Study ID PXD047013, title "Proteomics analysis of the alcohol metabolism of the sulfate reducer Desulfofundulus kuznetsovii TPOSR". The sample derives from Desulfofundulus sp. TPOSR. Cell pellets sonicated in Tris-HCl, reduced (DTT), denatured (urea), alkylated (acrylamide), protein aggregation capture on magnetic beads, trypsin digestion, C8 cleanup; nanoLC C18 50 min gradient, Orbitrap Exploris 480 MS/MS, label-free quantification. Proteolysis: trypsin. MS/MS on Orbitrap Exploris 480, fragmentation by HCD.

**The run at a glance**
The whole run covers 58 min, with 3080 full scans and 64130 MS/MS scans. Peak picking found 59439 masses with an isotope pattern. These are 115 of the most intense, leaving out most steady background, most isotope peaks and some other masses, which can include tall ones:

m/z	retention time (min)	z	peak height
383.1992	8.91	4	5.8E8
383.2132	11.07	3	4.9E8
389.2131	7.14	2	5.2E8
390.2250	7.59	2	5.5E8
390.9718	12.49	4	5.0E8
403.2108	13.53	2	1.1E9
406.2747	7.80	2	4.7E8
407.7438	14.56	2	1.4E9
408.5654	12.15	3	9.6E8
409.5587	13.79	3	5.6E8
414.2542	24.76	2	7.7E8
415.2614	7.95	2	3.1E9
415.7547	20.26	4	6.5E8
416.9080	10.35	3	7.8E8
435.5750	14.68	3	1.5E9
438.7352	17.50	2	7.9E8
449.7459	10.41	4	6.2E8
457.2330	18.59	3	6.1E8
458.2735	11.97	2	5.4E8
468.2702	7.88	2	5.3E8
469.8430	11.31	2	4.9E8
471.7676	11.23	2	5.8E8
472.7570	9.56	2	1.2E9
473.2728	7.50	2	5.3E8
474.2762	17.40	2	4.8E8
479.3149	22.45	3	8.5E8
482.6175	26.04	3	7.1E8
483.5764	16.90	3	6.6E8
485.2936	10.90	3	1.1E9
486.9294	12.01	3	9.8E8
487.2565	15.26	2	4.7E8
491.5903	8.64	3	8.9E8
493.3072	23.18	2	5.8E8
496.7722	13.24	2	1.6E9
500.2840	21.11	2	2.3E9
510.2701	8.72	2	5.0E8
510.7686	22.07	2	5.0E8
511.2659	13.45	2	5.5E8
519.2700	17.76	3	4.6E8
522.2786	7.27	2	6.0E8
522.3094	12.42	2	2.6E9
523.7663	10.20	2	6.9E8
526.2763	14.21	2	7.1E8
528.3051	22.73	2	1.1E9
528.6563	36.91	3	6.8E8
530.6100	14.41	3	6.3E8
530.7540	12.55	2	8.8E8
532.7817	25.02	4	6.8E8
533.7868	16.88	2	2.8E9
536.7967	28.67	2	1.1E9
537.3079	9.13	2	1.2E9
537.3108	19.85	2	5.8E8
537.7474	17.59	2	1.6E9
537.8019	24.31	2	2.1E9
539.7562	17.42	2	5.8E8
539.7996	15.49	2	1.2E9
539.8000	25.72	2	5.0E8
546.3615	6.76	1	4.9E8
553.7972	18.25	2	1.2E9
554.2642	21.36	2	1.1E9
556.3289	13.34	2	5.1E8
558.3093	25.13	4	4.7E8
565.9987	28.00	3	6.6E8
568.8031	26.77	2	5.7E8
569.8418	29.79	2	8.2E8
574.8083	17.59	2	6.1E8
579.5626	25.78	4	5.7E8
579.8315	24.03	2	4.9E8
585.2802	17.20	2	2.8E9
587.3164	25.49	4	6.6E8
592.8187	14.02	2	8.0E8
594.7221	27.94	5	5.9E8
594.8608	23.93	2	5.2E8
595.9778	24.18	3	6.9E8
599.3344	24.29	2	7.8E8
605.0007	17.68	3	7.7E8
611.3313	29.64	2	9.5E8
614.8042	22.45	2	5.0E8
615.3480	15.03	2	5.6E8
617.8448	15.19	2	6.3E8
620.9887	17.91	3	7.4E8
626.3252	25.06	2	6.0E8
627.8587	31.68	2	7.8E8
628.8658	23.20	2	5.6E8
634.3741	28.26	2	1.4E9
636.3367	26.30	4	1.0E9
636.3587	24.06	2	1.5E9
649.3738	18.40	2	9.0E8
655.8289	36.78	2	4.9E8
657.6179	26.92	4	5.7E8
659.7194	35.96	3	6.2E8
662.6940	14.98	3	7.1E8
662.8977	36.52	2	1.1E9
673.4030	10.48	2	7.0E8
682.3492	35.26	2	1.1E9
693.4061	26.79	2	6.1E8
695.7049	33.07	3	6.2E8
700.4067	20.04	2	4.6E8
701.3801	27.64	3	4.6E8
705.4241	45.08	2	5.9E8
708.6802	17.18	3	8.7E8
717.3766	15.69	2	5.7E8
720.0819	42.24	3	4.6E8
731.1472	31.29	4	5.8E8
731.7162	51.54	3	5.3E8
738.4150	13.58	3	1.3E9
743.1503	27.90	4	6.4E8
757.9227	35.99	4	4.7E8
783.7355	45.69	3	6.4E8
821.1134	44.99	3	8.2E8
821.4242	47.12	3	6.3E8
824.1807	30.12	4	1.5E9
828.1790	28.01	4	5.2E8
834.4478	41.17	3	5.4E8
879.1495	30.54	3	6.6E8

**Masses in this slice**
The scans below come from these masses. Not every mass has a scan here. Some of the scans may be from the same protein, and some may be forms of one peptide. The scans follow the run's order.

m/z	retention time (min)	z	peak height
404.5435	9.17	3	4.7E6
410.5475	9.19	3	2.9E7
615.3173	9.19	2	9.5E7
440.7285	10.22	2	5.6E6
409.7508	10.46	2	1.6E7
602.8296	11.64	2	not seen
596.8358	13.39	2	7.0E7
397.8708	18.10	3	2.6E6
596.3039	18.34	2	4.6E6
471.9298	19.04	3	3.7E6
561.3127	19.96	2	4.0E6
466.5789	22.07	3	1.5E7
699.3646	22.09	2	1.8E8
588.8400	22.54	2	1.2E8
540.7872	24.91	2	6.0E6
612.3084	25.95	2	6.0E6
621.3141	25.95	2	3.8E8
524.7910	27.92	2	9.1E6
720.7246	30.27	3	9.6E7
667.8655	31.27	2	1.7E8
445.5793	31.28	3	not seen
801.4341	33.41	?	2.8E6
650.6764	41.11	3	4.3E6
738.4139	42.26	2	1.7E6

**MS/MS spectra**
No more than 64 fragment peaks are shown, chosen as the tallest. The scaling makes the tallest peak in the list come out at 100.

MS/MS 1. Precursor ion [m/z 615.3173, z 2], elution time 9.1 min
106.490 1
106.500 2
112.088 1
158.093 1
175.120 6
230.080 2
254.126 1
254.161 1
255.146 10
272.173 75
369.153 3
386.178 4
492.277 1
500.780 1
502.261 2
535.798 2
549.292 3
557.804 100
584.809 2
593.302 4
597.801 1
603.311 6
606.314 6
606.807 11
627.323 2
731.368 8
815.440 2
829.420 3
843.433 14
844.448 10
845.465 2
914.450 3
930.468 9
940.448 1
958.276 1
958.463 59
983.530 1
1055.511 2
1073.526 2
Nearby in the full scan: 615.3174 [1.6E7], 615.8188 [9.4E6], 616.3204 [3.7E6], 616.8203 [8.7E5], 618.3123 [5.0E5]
Peak identities: {"y1 +R": 175.120, "y2 +P": 272.173, "y4 +TE": 502.261, "y5 +T": 603.311, "y6 +Q": 731.368, "y7 +I": 844.448, "y8^2 +R": 500.780, "y9^2 +N": 557.804, "b2 +DN": 230.080, "b3 +R": 386.178, "b5 +IQ": 627.323, "b7 +TT": 829.420, "b8 +E": 958.463, "b9 +P": 1055.511, "y1-NH3": 158.093, "y2-H2O": 254.161, "y2-NH3": 255.146, "y8-NH3": 983.530, "y8-NH3^2": 492.277, "y9-NH3^2": 549.292, "b3-NH3": 369.153, "b8-H2O": 940.448, "a8": 930.468, "precursor-H2O^2": 606.314, "precursor-NH3^2": 606.807, "immonium R-NH3": 112.088}
ID: DNRIQTTEPR, 99%

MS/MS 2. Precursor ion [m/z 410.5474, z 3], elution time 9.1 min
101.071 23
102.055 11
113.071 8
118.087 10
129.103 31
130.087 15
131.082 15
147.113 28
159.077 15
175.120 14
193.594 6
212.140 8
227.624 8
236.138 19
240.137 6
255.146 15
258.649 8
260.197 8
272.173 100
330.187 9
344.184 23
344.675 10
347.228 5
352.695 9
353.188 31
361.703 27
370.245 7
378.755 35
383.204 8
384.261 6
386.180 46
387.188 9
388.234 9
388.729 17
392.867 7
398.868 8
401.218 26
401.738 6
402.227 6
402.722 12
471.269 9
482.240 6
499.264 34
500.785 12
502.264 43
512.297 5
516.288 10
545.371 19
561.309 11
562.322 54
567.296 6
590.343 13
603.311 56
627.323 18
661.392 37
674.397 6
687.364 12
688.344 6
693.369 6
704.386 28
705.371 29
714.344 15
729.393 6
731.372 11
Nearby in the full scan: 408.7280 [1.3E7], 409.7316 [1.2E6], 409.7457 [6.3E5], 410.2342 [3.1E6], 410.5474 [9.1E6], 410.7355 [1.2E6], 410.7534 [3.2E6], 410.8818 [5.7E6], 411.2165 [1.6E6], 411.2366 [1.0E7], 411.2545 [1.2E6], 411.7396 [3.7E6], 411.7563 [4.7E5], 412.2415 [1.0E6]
The same neutral mass as scan 1, in a different charge state and at about the same time. Recurring here: that scan's b3, b5, y1, y2, y4, y5, y6 and y8^2.
Peak identities: {"y1 +R": 175.120, "y2 +P": 272.173, "y3 +E": 401.218, "y4 +T": 502.264, "y5 +T": 603.311, "y6 +Q": 731.372, "y8^2 +RI": 500.785, "b3 +DNR": 386.180, "b3^2": 193.594, "b4 +I": 499.264, "b5 +Q": 627.323, "y2-NH3": 255.146, "y3-H2O": 383.204, "y6-NH3": 714.344, "b4-NH3": 482.240, "a4": 471.269, "internal NRIQ": 512.297, "immonium Q": 101.071, "immonium E": 102.055}
ID: DNRIQTTEPR, 99%

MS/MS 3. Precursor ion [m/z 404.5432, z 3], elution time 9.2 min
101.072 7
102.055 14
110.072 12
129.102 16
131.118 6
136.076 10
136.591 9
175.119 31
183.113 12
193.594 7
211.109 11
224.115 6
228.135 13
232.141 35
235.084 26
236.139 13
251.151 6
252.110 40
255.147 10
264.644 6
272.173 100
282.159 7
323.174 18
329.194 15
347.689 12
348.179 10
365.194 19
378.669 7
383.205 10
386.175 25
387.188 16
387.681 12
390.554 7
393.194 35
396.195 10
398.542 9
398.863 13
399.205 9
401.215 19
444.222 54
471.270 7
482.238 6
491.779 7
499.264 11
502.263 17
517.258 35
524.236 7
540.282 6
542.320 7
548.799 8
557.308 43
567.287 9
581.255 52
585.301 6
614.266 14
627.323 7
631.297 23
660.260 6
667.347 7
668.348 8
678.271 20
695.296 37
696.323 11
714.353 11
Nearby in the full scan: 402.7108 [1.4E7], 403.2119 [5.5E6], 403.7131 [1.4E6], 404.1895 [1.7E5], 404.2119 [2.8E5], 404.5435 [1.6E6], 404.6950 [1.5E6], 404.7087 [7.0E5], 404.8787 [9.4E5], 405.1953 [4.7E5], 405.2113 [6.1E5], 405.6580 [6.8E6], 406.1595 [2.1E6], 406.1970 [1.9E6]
Peak identities: none made
ID: none found

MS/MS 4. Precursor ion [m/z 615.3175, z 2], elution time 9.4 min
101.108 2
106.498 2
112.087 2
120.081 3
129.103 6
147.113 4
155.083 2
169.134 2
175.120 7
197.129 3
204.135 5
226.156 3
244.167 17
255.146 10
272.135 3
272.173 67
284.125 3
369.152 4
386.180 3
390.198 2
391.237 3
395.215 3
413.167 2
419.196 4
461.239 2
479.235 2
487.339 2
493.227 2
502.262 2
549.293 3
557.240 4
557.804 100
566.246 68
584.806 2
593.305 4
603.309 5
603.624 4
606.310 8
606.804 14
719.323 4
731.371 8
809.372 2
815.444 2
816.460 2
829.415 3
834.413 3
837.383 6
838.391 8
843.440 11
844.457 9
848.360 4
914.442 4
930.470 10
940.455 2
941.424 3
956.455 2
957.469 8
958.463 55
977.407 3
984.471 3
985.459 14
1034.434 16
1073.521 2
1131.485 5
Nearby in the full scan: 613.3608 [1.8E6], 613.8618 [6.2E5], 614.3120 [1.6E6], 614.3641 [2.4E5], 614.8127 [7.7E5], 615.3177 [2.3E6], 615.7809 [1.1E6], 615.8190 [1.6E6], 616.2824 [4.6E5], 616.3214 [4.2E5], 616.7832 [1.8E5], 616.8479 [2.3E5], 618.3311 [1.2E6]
Same neutral mass as scan 2, at another charge and at about the same time. Shared peaks include that scan's b3, y1, y2, y4, y5 and y6.
Peak identities: {"y1 +R": 175.120, "y2 +P": 272.173, "y4 +TE": 502.262, "y5 +T": 603.309, "y6 +Q": 731.371, "y7 +I": 844.457, "y9^2 +NR": 557.804, "b3 +DNR": 386.180, "b7": 829.415, "b8 +E": 958.463, "y2-NH3": 255.146, "y9-NH3^2": 549.293, "b3-NH3": 369.152, "b8-H2O": 940.455, "a8": 930.470, "precursor-H2O^2": 606.310, "precursor-NH3^2": 606.804, "immonium R-NH3": 112.087}
ID: DNRIQTTEPR, 99%

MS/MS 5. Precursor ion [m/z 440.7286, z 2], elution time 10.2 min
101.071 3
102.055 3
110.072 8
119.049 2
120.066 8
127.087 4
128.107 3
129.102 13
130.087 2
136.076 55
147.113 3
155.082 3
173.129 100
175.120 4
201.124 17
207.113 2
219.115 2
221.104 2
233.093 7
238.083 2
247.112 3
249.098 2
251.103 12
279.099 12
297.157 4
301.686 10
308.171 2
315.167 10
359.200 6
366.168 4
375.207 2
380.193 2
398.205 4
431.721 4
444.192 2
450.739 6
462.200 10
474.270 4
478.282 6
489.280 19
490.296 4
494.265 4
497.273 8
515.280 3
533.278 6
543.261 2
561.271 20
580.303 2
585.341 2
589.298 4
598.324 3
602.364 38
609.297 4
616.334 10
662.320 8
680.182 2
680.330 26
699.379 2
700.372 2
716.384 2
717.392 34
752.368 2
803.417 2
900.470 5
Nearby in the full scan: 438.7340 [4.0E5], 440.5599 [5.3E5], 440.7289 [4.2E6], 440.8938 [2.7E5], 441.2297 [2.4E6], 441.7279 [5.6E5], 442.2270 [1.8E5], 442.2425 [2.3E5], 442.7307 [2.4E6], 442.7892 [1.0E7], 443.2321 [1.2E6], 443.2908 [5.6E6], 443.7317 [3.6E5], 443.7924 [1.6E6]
Peak identities: {"y1 +T": 120.066, "y3 +M(+15.99)V": 366.168, "y4 +K": 494.265, "y5 +D": 609.297, "y6 +A": 680.330, "b2 +SI": 201.124, "b5 +ADK": 515.280, "b6 +M(+15.99)": 662.320, "y1-H2O": 102.055, "y6-CH4SO": 616.334, "b5-H2O": 497.273, "b6-CH4SO": 598.324, "a2": 173.129, "precursor-H2O^2": 431.721, "internal ADK": 315.167, "internal KM(+15.99)V": 375.207, "internal ADKM(+15.99)": 462.200}
ID: SIADKM(+15.99)VT, 99%

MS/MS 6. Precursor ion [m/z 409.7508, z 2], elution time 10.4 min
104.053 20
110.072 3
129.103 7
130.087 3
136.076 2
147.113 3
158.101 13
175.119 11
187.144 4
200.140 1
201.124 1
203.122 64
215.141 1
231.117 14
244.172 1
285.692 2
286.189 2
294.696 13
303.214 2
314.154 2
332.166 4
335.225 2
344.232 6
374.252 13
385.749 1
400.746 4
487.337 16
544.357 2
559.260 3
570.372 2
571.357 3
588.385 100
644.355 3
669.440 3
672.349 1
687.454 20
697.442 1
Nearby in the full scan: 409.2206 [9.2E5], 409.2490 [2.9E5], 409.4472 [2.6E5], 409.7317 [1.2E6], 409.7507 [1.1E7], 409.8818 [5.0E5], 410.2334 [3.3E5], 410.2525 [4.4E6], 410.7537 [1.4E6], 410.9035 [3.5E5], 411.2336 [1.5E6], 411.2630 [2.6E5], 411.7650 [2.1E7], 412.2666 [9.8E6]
Peak identities: {"y1 +R": 175.119, "y2 +K": 303.214, "y3 +A": 374.252, "y4 +L": 487.337, "y4^2": 244.172, "y5 +T": 588.385, "y5^2": 294.696, "y6 +V": 687.454, "y6^2": 344.232, "b2 +MV": 231.117, "b3 +T": 332.166, "y2-NH3": 286.189, "y5-H2O": 570.372, "y5-NH3": 571.357, "y5-H2O^2": 285.692, "y6-H2O": 669.440, "y6-H2O^2": 335.225, "b3-H2O": 314.154, "a2": 203.122, "precursor-H2O^2": 400.746, "internal TL-CO": 187.144, "internal AK": 200.140, "internal VT": 201.124, "internal TL": 215.141, "immonium M": 104.053}
ID: MVTLAKR, 99%

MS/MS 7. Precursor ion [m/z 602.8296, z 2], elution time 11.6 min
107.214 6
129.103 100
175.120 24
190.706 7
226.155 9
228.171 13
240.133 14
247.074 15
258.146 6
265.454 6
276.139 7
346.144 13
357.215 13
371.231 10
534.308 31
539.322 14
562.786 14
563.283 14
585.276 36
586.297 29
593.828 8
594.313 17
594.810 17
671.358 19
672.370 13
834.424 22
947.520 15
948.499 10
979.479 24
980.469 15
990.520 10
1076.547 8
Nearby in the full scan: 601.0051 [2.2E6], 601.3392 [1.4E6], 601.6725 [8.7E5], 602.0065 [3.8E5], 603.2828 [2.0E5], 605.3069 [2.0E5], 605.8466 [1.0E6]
Peak identities: {"y1 +R": 175.120, "y4 +PVY": 534.308, "y6 +YH": 834.424, "y7 +I": 947.520, "y8 +E": 1076.547, "b2 +KE": 258.146, "b3 +I": 371.231, "b5 +YH": 671.358, "b2-H2O": 240.133, "precursor-H2O^2": 593.828, "precursor-NH3^2": 594.313, "precursor-NH3^2 M+1": 594.810}
ID: KEIYHPVYR, 99%

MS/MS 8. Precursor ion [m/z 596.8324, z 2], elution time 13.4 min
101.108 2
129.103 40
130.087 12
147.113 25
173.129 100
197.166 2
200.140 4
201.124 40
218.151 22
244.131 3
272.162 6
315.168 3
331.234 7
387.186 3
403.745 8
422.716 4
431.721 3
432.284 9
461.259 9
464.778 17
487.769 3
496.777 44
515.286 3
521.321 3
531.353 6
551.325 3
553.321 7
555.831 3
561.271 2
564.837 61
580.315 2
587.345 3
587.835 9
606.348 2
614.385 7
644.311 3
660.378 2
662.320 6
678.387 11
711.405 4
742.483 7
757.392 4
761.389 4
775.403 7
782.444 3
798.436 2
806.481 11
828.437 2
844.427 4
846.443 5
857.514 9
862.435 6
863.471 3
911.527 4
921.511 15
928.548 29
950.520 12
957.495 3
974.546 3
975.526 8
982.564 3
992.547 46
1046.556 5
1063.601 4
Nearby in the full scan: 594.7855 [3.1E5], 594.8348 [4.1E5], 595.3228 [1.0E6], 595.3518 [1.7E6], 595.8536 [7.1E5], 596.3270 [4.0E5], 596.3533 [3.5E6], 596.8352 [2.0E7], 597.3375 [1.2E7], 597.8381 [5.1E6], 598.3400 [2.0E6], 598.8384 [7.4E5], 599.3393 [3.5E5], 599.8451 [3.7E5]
Against scan 5, the neutral mass is about 312.21 Da heavier. Recurring here: scan 5's b2, b5 and b6. Moved by the same mass: that scan's y1 to 432.284 (y4 here), y3 to 678.387 (y6 here), y4 to 806.481 (y7 here), y5 to 921.511 (y8 here), y6 to 992.547 (y9 here).
Peak identities: {"y1 +K": 147.113, "y2 +A": 218.151, "y3 +L": 331.234, "y4 +T": 432.284, "y5 +V": 531.353, "y6 +M(+15.99)": 678.387, "y7 +K": 806.481, "y7^2": 403.745, "y8 +D": 921.511, "y8^2": 461.259, "y9 +A": 992.547, "y9^2": 496.777, "y10^2 +I": 553.321, "b2 +SI": 201.124, "b3 +A": 272.162, "b4 +D": 387.186, "b5 +K": 515.286, "b6 +M(+15.99)": 662.320, "b7 +V": 761.389, "b8 +T": 862.435, "b8^2": 431.721, "b9 +L": 975.526, "b10 +A": 1046.556, "y1-H2O": 129.103, "y1-NH3": 130.087, "y2-H2O": 200.140, "y6-CH4SO": 614.385, "y6-H2O": 660.378, "y7-CH4SO": 742.483, "y8-CH4SO": 857.514, "y9-CH4SO": 928.548, "y9-H2O": 974.546, "y9-CH4SO^2": 464.778, "y9-H2O^2": 487.769, "y10-CH4SO^2": 521.321, "b6-H2O": 644.311, "b8-CH4SO": 798.436, "b8-H2O": 844.427, "b8-H2O^2": 422.716, "b9-CH4SO": 911.527, "b10-CH4SO": 982.564, "a2": 173.129, "precursor-CH4SO^2": 564.837, "precursor-H2O^2": 587.835, "internal DK": 244.131, "internal ADK": 315.168, "immonium K": 101.108}
ID: SIADKM(+15.99)VTLAK, 90%

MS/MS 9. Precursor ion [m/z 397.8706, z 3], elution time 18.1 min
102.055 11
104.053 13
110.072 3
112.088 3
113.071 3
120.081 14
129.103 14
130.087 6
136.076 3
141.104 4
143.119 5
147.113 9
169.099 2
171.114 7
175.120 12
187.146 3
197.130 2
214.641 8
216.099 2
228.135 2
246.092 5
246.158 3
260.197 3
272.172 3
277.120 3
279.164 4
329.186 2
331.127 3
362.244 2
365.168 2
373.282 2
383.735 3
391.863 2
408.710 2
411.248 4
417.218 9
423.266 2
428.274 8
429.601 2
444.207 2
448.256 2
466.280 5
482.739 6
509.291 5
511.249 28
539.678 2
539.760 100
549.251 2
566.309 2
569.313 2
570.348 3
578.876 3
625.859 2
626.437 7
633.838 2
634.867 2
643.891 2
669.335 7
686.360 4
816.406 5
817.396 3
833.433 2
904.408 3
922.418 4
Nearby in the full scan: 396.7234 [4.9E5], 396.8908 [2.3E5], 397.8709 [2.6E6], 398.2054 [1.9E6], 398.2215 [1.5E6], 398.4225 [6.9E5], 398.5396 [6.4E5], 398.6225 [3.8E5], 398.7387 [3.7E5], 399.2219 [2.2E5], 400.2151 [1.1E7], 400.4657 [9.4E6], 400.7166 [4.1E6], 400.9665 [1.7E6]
Peak identities: {"y1 +R": 175.120, "y3 +PR": 428.274, "y3^2": 214.641, "y4^2 +E": 279.164, "y5 +E": 686.360, "y6 +F": 833.433, "y6^2": 417.218, "y7^2 +M": 482.739, "y8^2 +G": 511.249, "y9^2 +G": 539.760, "b2 +LG": 171.114, "b3 +G": 228.135, "y3-NH3": 411.248, "y5-NH3": 669.335, "y6-NH3": 816.406, "a2": 143.119, "precursor-H2O^3": 391.863, "internal GGM": 246.092, "internal FE": 277.120, "immonium E": 102.055, "immonium M": 104.053, "immonium R-NH3": 112.088, "immonium F": 120.081}
ID: LGGMFEEPRR, 99%

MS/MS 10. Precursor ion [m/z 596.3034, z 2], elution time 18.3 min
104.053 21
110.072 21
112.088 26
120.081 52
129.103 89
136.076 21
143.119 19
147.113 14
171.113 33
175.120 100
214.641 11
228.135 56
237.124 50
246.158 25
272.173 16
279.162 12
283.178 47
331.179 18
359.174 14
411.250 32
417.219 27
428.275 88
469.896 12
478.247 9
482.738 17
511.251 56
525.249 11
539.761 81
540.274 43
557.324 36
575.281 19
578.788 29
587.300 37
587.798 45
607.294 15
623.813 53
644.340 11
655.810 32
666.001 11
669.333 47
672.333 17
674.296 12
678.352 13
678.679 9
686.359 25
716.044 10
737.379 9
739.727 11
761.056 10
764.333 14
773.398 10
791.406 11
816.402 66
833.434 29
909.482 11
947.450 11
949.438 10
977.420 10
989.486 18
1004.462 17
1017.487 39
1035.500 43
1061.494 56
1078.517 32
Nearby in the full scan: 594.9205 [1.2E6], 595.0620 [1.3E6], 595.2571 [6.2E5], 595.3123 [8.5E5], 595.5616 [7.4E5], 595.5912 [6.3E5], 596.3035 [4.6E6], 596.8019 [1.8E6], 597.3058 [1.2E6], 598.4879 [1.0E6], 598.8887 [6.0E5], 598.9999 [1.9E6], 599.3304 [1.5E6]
Same neutral mass as scan 9, in a different charge state and at about the same time. Recurring here: scan 9's y1, y3, y5, y6, y6^2, y7^2, y8^2 and y9^2.
Peak identities: {"y1 +R": 175.120, "y3 +PR": 428.275, "y4 +E": 557.324, "y5 +E": 686.359, "y6 +F": 833.434, "y6^2": 417.219, "y7^2 +M": 482.738, "y8^2 +G": 511.251, "y9 +G": 1078.517, "y9^2": 539.761, "b2 +LG": 171.113, "b3 +G": 228.135, "b4 +M": 359.174, "b7 +FEE": 764.333, "b9 +PR": 1017.487, "y3-NH3": 411.250, "y5-NH3": 669.333, "y6-NH3": 816.402, "y7-NH3": 947.450, "y8-NH3": 1004.462, "y9-NH3": 1061.494, "a2": 143.119, "a4": 331.179, "a9": 989.486, "precursor-H2O^2": 587.300, "immonium M": 104.053, "immonium R-NH3": 112.088, "immonium F": 120.081, "precursor-H2O^2 M+1": 587.798}
ID: LGGMFEEPRR, 99%

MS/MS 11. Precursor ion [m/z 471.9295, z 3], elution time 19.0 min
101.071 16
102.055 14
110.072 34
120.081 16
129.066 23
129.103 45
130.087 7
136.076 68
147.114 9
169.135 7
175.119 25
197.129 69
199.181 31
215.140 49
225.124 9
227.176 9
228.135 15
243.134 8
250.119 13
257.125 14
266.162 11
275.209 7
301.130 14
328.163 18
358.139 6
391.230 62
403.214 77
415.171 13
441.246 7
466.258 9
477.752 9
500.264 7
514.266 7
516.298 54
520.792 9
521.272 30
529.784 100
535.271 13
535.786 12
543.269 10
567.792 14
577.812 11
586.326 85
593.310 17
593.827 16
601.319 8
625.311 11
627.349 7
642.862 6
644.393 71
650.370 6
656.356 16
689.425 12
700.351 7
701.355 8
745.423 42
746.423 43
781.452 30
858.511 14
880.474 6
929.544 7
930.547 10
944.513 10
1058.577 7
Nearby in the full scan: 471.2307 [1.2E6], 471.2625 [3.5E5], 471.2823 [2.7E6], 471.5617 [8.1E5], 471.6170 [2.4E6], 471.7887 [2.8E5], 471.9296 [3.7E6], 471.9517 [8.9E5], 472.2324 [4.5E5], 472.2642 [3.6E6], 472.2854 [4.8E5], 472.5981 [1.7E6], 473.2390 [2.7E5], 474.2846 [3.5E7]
Peak identities: {"y1 +R": 175.119, "y3 +PM": 403.214, "y4 +L": 516.298, "y5 +K": 644.393, "y6 +H": 781.452, "y6^2": 391.230, "y7 +Y": 944.513, "y8^2 +N": 529.784, "y9^2 +I": 586.326, "y10^2 +I": 642.862, "b2 +EI": 243.134, "y8-NH3^2": 521.272, "y9-NH3^2": 577.812, "b2-H2O": 225.124, "b7-H2O": 880.474, "a1": 102.055, "a2": 215.140, "precursor-NH3^3": 466.258, "internal II-CO": 199.181, "internal II": 227.176, "internal IN": 228.135, "internal HK": 266.162, "internal YH": 301.130, "internal NYH": 415.171, "internal NYHK": 543.269, "immonium H": 110.072, "immonium Y": 136.076}
ID: EIINYHKLPMR, 99%

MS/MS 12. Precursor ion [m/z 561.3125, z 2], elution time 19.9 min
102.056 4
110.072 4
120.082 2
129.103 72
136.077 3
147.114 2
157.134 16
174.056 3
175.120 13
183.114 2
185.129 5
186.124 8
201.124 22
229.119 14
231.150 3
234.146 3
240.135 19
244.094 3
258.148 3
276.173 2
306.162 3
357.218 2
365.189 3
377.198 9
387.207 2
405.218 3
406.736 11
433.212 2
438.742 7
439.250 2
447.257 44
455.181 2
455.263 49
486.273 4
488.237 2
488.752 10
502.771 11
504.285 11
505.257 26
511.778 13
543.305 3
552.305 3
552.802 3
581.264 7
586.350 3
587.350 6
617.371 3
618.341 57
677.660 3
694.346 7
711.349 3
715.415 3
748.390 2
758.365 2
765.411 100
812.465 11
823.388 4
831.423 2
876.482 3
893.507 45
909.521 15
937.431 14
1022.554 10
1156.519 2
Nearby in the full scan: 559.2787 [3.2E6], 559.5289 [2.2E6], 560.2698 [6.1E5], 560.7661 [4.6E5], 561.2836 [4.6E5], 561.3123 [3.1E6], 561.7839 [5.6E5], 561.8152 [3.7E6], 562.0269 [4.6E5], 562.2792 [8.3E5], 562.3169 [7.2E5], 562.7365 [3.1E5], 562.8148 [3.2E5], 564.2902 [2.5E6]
Peak identities: {"y1 +R": 175.120, "y2 +M": 306.162, "y3 +A": 377.198, "y4 +Q": 505.257, "y5 +L": 618.341, "y6 +F": 765.411, "y7 +K": 893.507, "y7^2": 447.257, "y8 +E": 1022.554, "y8^2": 511.778, "b2 +VE": 229.119, "b3 +K": 357.218, "b4 +F": 504.285, "b5 +L": 617.371, "y6-NH3": 748.390, "y7-NH3": 876.482, "y7-NH3^2": 438.742, "y8-H2O^2": 502.771, "b4-H2O": 486.273, "a2": 201.124, "precursor-H2O^2": 552.305, "precursor-NH3^2": 552.802, "internal KF": 276.173, "internal EKF-H2O": 387.207, "internal EKF": 405.218, "immonium E": 102.056, "immonium F": 120.082}
ID: VEKFLQAMR, 99%

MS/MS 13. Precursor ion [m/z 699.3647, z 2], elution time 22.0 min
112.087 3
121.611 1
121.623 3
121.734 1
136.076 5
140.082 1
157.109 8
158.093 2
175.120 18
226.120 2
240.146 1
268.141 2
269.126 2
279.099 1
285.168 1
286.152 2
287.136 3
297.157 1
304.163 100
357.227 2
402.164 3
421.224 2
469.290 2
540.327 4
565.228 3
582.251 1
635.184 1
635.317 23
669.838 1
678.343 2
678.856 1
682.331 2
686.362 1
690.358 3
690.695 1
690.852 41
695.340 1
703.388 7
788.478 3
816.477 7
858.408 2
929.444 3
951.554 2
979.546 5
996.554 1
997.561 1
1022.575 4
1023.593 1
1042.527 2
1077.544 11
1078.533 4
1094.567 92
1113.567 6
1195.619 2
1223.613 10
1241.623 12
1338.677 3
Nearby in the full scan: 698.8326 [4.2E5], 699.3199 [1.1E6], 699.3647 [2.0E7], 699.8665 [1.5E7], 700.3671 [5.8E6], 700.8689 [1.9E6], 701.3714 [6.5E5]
Peak identities: {"y1 +R": 175.120, "y2 +E": 304.163, "y4 +YD": 582.251, "y5 +I": 695.340, "y6 +Y": 858.408, "y7 +A": 929.444, "y8 +L": 1042.527, "y9 +A": 1113.567, "y10 +Q": 1241.623, "b2 +RQ": 285.168, "b4 +AL": 469.290, "b5 +A": 540.327, "b6 +Y": 703.388, "b7 +I": 816.477, "b8 +Y": 979.546, "b9 +D": 1094.567, "b10 +E": 1223.613, "y1-H2O": 157.109, "y1-NH3": 158.093, "y2-H2O": 286.152, "y2-NH3": 287.136, "y3-NH3": 402.164, "y4-NH3": 565.228, "b2-NH3": 268.141, "b6-NH3": 686.362, "b9-NH3": 1077.544, "a7": 788.478, "a10": 1195.619, "precursor-H2O^2": 690.358, "precursor-NH3^2": 690.852, "internal YD": 279.099, "immonium R-NH3": 112.087, "immonium Y": 136.076}
ID: RQALAYIYDER, 99%

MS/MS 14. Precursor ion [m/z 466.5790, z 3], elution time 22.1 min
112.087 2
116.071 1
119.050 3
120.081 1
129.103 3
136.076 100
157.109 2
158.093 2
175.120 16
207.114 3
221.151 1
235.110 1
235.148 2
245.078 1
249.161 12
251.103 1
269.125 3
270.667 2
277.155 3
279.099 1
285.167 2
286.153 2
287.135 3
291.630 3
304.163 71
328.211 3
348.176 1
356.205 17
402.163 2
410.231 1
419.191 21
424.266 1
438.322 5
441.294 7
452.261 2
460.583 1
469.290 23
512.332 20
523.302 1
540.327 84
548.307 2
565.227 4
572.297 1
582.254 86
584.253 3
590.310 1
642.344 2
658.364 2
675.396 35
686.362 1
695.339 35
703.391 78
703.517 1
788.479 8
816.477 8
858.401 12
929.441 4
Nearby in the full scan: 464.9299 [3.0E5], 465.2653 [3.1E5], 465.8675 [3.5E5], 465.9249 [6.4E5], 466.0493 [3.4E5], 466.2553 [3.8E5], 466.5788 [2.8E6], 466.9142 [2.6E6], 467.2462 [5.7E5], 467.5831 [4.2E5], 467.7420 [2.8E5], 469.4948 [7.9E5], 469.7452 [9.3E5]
Same neutral mass as scan 13, in a different charge state and at about the same time. The peaks in common include scan 13's b6, b7, y1, y2, y4, y5, y6 and y7.
Peak identities: {"y1 +R": 175.120, "y2 +E": 304.163, "y3 +D": 419.191, "y4 +Y": 582.254, "y4^2": 291.630, "y5 +I": 695.339, "y5^2": 348.176, "y6 +Y": 858.401, "y7 +A": 929.441, "b2 +RQ": 285.167, "b3 +A": 356.205, "b4 +L": 469.290, "b4^2": 235.148, "b5 +A": 540.327, "b5^2": 270.667, "b6 +Y": 703.391, "b7 +I": 816.477, "y1-H2O": 157.109, "y1-NH3": 158.093, "y2-H2O": 286.153, "y2-NH3": 287.135, "y3-NH3": 402.163, "y4-NH3": 565.227, "b4-NH3": 452.261, "b5-NH3": 523.302, "b6-NH3": 686.362, "a3": 328.211, "a4": 441.294, "a5": 512.332, "a6": 675.396, "a7": 788.479, "internal AY-CO": 207.114, "internal AY": 235.110, "internal DE": 245.078, "internal YI-CO": 249.161, "internal YD-CO": 251.103, "internal YI": 277.155, "internal YD": 279.099, "immonium R-NH3": 112.087, "immonium Y": 136.076}
ID: RQALAYIYDER, 99%

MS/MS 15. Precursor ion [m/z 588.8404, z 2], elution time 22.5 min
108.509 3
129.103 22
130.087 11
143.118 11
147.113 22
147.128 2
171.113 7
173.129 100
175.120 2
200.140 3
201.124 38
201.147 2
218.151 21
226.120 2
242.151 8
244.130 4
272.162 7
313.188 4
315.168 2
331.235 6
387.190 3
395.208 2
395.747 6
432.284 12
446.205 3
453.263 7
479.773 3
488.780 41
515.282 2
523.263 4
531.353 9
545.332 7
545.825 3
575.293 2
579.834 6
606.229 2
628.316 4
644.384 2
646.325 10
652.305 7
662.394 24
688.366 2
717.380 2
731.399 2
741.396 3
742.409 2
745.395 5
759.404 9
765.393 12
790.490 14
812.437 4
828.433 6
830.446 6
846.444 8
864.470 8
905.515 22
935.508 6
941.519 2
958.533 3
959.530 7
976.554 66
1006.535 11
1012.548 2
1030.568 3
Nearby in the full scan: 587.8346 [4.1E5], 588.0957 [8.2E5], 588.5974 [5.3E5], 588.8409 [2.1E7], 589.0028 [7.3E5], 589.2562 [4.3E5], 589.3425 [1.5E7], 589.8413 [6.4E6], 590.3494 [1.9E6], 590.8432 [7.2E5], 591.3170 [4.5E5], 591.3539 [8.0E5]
Relative to scan 8, the neutral mass is about 15.98 Da lighter. The peaks in common include that scan's b3, b4, b5, y1, y2, y3, y4 and y5. Shifted by that mass: scan 8's b6 to 646.325, b7 to 745.395, b8 to 846.444, b9 to 959.530, b10 to 1030.568.
Peak identities: {"y1 +K": 147.113, "y2 +A": 218.151, "y3 +L": 331.235, "y4 +T": 432.284, "y5 +V": 531.353, "y6 +M": 662.394, "y7 +K": 790.490, "y7^2": 395.747, "y8 +D": 905.515, "y8^2": 453.263, "y9 +A": 976.554, "y9^2": 488.780, "b2 +SI": 201.124, "b3 +A": 272.162, "b4 +D": 387.190, "b5 +K": 515.282, "b6 +M": 646.325, "b7 +V": 745.395, "b8 +T": 846.444, "b9 +L": 959.530, "b10 +A": 1030.568, "y1-H2O": 129.103, "y1-NH3": 130.087, "y2-H2O": 200.140, "y6-H2O": 644.384, "y9-H2O^2": 479.773, "b6-H2O": 628.316, "b8-H2O": 828.433, "b9-H2O": 941.519, "b10-H2O": 1012.548, "a2": 173.129, "precursor-H2O^2": 579.834, "internal DK": 244.130, "internal ADK": 315.168}
ID: SIADKMVTLAK, 99%

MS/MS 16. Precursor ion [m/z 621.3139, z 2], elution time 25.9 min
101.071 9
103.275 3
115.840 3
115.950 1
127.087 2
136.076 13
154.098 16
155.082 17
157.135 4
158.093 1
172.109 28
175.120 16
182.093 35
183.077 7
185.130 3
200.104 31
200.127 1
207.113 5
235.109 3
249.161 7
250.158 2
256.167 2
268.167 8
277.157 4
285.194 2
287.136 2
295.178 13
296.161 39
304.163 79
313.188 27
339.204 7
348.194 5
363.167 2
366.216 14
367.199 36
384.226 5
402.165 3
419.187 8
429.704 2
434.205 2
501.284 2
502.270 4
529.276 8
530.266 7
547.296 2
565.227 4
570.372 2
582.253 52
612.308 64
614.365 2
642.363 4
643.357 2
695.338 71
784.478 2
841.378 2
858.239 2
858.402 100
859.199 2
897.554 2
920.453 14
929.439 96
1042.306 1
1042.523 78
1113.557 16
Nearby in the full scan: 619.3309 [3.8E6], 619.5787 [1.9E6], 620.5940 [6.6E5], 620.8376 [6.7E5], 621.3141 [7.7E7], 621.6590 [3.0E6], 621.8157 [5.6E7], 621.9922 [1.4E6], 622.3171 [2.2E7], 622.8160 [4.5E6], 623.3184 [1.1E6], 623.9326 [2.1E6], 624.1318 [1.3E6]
Against scan 13, the neutral mass is about 156.10 Da lighter. Recurring here: scan 13's y1, y2, y4, y5, y6, y7, y8 and y9. Shifted by that mass: that scan's b4 to 313.188 (b3 here), b5 to 384.226 (b4 here).
Peak identities: {"y1 +R": 175.120, "y2 +E": 304.163, "y3 +D": 419.187, "y4 +Y": 582.253, "y5 +I": 695.338, "y6 +Y": 858.402, "y6^2": 429.704, "y7 +A": 929.439, "y8 +L": 1042.523, "y9 +A": 1113.557, "b2 +QA": 200.104, "b3 +L": 313.188, "b4 +A": 384.226, "y1-NH3": 158.093, "y2-NH3": 287.136, "y3-NH3": 402.165, "y4-NH3": 565.227, "y6-NH3": 841.378, "b2-H2O": 182.093, "b2-NH3": 183.077, "b3-H2O": 295.178, "b3-NH3": 296.161, "b4-H2O": 366.216, "b4-NH3": 367.199, "b5-H2O": 529.276, "b5-NH3": 530.266, "b6-H2O": 642.363, "b8-H2O": 920.453, "a1": 101.071, "a2": 172.109, "a3": 285.194, "precursor-H2O^2": 612.308, "internal AL-CO": 157.135, "internal AL": 185.130, "internal AY-CO": 207.113, "internal AY": 235.109, "internal YI-CO": 249.161, "internal ALA": 256.167, "internal YI": 277.157, "internal LAY": 348.194, "immonium Y": 136.076}
ID: QALAYIYDER, 99%

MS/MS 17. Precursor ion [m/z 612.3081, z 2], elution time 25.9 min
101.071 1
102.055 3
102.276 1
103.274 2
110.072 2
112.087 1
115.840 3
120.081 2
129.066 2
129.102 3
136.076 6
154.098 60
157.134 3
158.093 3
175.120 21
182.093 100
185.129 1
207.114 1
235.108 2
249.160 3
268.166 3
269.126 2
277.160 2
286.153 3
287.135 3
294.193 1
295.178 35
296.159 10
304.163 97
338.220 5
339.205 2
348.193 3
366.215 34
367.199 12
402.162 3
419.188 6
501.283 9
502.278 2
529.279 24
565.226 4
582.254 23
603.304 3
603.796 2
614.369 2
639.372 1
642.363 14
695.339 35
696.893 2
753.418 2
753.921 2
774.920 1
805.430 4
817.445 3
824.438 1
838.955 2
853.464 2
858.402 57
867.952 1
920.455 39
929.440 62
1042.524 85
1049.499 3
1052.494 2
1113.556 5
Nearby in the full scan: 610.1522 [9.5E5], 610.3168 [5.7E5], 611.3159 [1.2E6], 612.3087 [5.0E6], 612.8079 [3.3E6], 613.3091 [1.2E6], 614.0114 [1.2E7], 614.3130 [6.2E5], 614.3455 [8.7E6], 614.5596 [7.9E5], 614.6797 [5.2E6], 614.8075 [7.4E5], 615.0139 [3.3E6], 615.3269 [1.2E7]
Peak identities: none made
ID: no confident match

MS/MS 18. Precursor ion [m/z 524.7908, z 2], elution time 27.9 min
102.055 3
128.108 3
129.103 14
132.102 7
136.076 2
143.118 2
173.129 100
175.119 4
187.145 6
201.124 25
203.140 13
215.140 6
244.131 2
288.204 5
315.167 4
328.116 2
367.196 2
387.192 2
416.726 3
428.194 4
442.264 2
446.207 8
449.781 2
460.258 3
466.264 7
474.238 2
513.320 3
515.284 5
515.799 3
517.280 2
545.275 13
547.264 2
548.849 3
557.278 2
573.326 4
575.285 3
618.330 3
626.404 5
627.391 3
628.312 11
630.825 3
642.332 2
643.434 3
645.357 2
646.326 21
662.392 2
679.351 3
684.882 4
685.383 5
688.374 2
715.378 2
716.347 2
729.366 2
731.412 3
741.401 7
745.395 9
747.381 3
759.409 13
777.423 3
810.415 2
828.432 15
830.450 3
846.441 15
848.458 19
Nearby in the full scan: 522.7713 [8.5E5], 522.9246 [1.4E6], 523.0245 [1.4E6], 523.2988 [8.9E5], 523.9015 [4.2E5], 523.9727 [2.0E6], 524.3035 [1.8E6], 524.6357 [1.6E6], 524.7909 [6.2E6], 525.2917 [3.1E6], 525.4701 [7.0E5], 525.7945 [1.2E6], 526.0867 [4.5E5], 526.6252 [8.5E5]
Relative to scan 15, this peptide measures about 128.10 Da lighter. Shared peaks include that scan's b2, b4, b5, b6, b7 and b8. Shifted by that mass: that scan's y3 to 203.140 (y2 here), y7 to 662.392 (y6 here), y8 to 777.423 (y7 here), y9 to 848.458 (y8 here).
Peak identities: {"y2 +LA": 203.140, "y6": 662.392, "y7 +D": 777.423, "y8 +A": 848.458, "b2 +SI": 201.124, "b4 +AD": 387.192, "b5 +K": 515.284, "b6 +M": 646.326, "b7 +V": 745.395, "b8 +T": 846.441, "y7-H2O": 759.409, "y8-H2O": 830.450, "b6-H2O": 628.312, "b8-H2O": 828.432, "a2": 173.129, "a6": 618.330, "internal TL-CO": 187.145, "internal TL": 215.140, "internal DK": 244.131, "internal ADK": 315.167, "internal ADKM": 446.207, "internal KMVT": 460.258, "internal DKMV": 474.238}
ID: SIADKMVTLA, 99%

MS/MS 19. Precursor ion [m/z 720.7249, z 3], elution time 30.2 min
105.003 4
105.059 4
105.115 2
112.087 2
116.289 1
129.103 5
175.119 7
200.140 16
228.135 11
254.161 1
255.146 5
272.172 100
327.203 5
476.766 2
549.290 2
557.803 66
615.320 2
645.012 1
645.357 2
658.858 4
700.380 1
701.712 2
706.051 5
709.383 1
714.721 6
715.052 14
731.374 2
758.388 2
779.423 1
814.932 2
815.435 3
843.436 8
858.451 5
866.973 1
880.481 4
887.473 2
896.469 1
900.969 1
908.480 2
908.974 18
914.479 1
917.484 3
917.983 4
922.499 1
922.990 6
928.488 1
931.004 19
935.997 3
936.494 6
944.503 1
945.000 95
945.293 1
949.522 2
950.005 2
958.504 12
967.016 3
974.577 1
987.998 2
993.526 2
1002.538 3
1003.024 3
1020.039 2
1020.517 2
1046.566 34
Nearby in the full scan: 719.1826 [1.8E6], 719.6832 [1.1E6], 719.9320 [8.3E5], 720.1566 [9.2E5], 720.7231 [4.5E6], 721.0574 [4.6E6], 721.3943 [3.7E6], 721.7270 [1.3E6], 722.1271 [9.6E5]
Against scan 4, the neutral mass is about 930.53 Da heavier. Recurring here: scan 4's y1, y2, y6 and y9^2.
Peak identities: {"y1 +R": 175.119, "y2 +P": 272.172, "y6": 731.374, "y9^2 +NRI": 557.803, "y10^2 +D": 615.320, "y15^2": 917.484, "y16^2 +V": 967.016, "y16^3": 645.012, "b2 +NL": 228.135, "b3 +V": 327.203, "b9": 1046.566, "b11^2 +NR": 658.858, "b13^2 +IQ": 779.423, "b15^2 +TT": 880.481, "b16^2 +E": 945.000, "b17^2 +P": 993.526, "y2-H2O": 254.161, "y2-NH3": 255.146, "y9-NH3^2": 549.290, "y12-NH3^2": 758.388, "y13-NH3^2": 814.932, "y14-NH3^2": 858.451, "y15-H2O^2": 908.480, "y15-NH3^2": 908.974, "y16-NH3^2": 958.504, "b16-H2O^2": 935.997, "b16-NH3^2": 936.494, "a2": 200.140, "precursor-H2O^3": 714.721, "precursor-NH3^3": 715.052, "immonium R-NH3": 112.087, "y13-NH3^2 M+1": 815.435, "y15^2 M+1": 917.983}
ID: NLVTSLFRDNRIQTTEPR, 99%

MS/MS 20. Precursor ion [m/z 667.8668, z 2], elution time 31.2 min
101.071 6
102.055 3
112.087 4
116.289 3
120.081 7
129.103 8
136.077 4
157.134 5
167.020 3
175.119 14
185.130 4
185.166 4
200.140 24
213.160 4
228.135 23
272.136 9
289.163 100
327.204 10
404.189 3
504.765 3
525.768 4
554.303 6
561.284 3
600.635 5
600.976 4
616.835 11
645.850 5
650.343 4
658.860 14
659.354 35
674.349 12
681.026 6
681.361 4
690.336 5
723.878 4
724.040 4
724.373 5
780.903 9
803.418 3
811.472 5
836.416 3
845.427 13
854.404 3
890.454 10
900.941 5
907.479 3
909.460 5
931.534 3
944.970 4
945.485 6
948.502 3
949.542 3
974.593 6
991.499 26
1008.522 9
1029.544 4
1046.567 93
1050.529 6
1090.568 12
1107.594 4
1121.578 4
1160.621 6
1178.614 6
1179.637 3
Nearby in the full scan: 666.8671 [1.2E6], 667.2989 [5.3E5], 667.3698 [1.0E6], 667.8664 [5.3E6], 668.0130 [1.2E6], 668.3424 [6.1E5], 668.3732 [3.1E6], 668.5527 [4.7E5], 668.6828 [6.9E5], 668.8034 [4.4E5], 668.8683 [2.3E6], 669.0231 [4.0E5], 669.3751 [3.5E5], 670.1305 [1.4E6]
Against scan 19, the neutral mass is about 825.43 Da lighter. The peaks in common include that scan's b2, b3, b9 and y1. Moved by the same mass, divided by the ion's charge: that scan's y15^2 to 504.765 (y8^2 here), y16^2 to 554.303 (y9^2 here).
Peak identities: {"y1 +R": 175.119, "y2 +N": 289.163, "y3 +D": 404.189, "y7": 907.479, "y8 +T": 1008.522, "y8^2": 504.765, "y9 +V": 1107.594, "y9^2": 554.303, "b2 +NL": 228.135, "b3 +V": 327.204, "b8": 931.534, "b9 +D": 1046.567, "b10 +N": 1160.621, "y2-NH3": 272.136, "y5-NH3": 690.336, "y6-NH3": 803.418, "y7-NH3": 890.454, "y8-NH3": 991.499, "y9-NH3": 1090.568, "b9-NH3": 1029.544, "a2": 200.140, "precursor-H2O^2": 658.860, "precursor-NH3^2": 659.354, "internal LV-CO": 185.166, "internal LV": 213.160, "immonium R-NH3": 112.087, "immonium F": 120.081}
ID: NLVTSLFRDNR, 99%

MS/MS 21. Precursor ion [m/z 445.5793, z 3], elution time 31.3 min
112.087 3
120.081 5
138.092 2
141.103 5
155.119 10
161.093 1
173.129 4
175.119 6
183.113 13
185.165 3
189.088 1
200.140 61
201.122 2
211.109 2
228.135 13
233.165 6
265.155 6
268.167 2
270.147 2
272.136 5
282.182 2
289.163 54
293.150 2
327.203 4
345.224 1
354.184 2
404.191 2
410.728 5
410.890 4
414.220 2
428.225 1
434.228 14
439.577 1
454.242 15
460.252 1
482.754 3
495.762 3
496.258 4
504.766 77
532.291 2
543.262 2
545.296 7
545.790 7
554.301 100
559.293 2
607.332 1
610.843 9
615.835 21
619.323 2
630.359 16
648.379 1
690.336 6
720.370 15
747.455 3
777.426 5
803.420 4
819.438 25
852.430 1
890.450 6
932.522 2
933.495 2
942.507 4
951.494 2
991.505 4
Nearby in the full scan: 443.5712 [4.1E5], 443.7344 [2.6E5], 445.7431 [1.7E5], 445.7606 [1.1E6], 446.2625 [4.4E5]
Same neutral mass as scan 20, at another charge and at about the same time. Shared peaks include scan 20's b2, b3, y1, y2, y3, y8^2 and y9^2.
Peak identities: {"y1 +R": 175.119, "y2 +N": 289.163, "y3 +D": 404.191, "y5^2 +FR": 354.184, "y6^2 +L": 410.728, "y7^2 +S": 454.242, "y8^2 +T": 504.766, "y9^2 +V": 554.301, "y10^2 +L": 610.843, "b2 +NL": 228.135, "b3 +V": 327.203, "y2-NH3": 272.136, "y4-NH3": 543.262, "y5-NH3": 690.336, "y6-NH3": 803.420, "y7-NH3": 890.450, "y8-NH3": 991.505, "y8-H2O^2": 495.762, "y8-NH3^2": 496.258, "y9-H2O^2": 545.296, "y9-NH3^2": 545.790, "b2-NH3": 211.109, "a2": 200.140, "precursor-H2O^3": 439.577, "internal TS-CO": 161.093, "internal VT-CO": 173.129, "internal VT-H2O": 183.113, "internal TS": 189.088, "internal VT": 201.122, "internal LFRD": 532.291, "immonium R-NH3": 112.087, "immonium F": 120.081}
ID: NLVTSLFRDNR, 99%

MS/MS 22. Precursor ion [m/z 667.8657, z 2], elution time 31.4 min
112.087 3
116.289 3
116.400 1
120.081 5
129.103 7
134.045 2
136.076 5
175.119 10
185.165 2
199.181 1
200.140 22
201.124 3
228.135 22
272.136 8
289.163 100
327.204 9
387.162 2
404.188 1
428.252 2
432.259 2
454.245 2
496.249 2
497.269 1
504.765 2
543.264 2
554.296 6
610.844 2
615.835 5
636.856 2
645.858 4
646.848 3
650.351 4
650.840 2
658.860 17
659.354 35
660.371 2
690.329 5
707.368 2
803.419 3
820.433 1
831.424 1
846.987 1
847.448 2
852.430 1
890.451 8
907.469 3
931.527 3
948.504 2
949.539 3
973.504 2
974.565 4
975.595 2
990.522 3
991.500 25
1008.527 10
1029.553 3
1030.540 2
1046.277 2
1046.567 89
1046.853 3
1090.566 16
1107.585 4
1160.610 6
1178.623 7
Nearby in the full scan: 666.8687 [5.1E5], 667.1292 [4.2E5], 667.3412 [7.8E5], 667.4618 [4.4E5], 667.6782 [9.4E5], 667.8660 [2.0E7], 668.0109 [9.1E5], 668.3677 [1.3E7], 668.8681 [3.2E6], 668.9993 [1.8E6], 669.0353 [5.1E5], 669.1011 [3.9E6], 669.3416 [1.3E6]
The same neutral mass as scan 21, at another charge and at about the same time. Shared peaks include scan 21's b3, y1, y2, y3, y7^2, y8^2, y9^2 and y10^2.
Peak identities: {"y1 +R": 175.119, "y2 +N": 289.163, "y3 +D": 404.188, "y5 +FR": 707.368, "y6 +L": 820.433, "y7 +S": 907.469, "y7^2": 454.245, "y8 +T": 1008.527, "y8^2": 504.765, "y9 +V": 1107.585, "y9^2": 554.296, "y10^2 +L": 610.844, "b2 +NL": 228.135, "b3 +V": 327.204, "b4 +T": 428.252, "b8": 931.527, "b9 +D": 1046.567, "b10 +N": 1160.610, "y2-NH3": 272.136, "y3-NH3": 387.162, "y4-NH3": 543.264, "y5-NH3": 690.329, "y6-NH3": 803.419, "y7-NH3": 890.451, "y8-H2O": 990.522, "y8-NH3": 991.500, "y8-NH3^2": 496.249, "y9-NH3": 1090.566, "b5-H2O": 497.269, "b9-NH3": 1029.553, "a2": 200.140, "precursor-H2O^2": 658.860, "precursor-NH3^2": 659.354, "internal VT": 201.124, "immonium R-NH3": 112.087, "immonium F": 120.081}
ID: NLVTSLFRDNR, 99%

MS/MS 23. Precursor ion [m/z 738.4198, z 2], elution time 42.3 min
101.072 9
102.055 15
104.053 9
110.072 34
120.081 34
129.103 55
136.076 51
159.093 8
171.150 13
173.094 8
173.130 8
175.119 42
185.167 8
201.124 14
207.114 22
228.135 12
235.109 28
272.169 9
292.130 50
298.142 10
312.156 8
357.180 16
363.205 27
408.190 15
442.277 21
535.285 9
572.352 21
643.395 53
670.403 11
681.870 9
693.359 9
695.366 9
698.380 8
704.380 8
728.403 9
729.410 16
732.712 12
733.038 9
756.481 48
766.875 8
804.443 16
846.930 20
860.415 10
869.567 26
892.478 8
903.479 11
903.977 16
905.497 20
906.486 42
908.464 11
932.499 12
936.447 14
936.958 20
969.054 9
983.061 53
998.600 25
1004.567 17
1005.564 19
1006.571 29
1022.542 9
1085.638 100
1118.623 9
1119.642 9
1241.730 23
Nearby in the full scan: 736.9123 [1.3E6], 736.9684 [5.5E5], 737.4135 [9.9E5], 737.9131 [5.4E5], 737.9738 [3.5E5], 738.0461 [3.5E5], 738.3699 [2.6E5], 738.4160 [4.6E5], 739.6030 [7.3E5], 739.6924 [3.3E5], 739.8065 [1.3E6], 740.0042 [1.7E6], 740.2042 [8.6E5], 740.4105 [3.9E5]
Peak identities: {"y1 +R": 175.119, "y5": 572.352, "y6 +A": 643.395, "y7 +L": 756.481, "y8 +L": 869.567, "y9 +E": 998.600, "y10 +S": 1085.638, "y12 +GV": 1241.730, "b2 +YA": 235.109, "b3 +G": 292.130, "a2": 207.114, "precursor-H2O^2": 729.410, "internal AGV": 228.135, "immonium E": 102.055, "immonium Y": 136.076}
ID: YAGVSELLANALVR, 99%

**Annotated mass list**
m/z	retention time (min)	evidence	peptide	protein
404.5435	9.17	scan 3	unlabelled	-
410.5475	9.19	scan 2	DNRIQTTEPR	rplQ
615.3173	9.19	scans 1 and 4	DNRIQTTEPR	rplQ
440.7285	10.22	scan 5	SIADKM(+15.99)VT	rplQ
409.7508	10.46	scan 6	MVTLAKR	rplQ
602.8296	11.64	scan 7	KEIYHPVYR	Fe-S oxidoreductase (A0A1M6CWW4)
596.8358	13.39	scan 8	SIADKM(+15.99)VTLAK	rplQ
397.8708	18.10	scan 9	LGGMFEEPRR	Fe-S oxidoreductase (A0A1M6CWW4)
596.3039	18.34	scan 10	LGGMFEEPRR	Fe-S oxidoreductase (A0A1M6CWW4)
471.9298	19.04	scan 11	EIINYHKLPMR	Fe-S oxidoreductase (A0A1M6CWW4)
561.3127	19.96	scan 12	VEKFLQAMR	a variant or close relative of Fe-S oxidoreductase (A0A1M6CWW4)
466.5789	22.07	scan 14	RQALAYIYDER	rplQ
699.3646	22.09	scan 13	RQALAYIYDER	rplQ
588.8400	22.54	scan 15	SIADKMVTLAK	rplQ
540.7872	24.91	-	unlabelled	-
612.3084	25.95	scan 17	unlabelled	-
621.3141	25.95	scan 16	QALAYIYDER	rplQ
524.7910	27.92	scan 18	SIADKMVTLA	rplQ
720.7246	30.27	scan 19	NLVTSLFRDNRIQTTEPR	rplQ
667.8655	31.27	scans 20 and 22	NLVTSLFRDNR	rplQ
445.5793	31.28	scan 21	NLVTSLFRDNR	rplQ
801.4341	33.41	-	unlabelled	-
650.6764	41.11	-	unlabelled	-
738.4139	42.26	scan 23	YAGVSELLANALVR	Fe-S oxidoreductase (A0A1M6CWW4)

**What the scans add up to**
- Scans 1, 2, 4, 5, 6, 8, 13, 14, 15, 16, 18, 19, 20, 21 and 22: 9 peptides of Large ribosomal subunit protein bL17 (rplQ, A0A1M6GAK4, Desulfofundulus thermosubterraneus). These scans cover residues 19-36, 42-53 and 60-70 of its 112 residues.
- Scans 7, 9, 10, 11, 12 and 23: 5 peptides of Fe-S oxidoreductase (SAMN02745219_00785, A0A1M6CWW4, Desulfofundulus thermosubterraneus) or of its close relatives.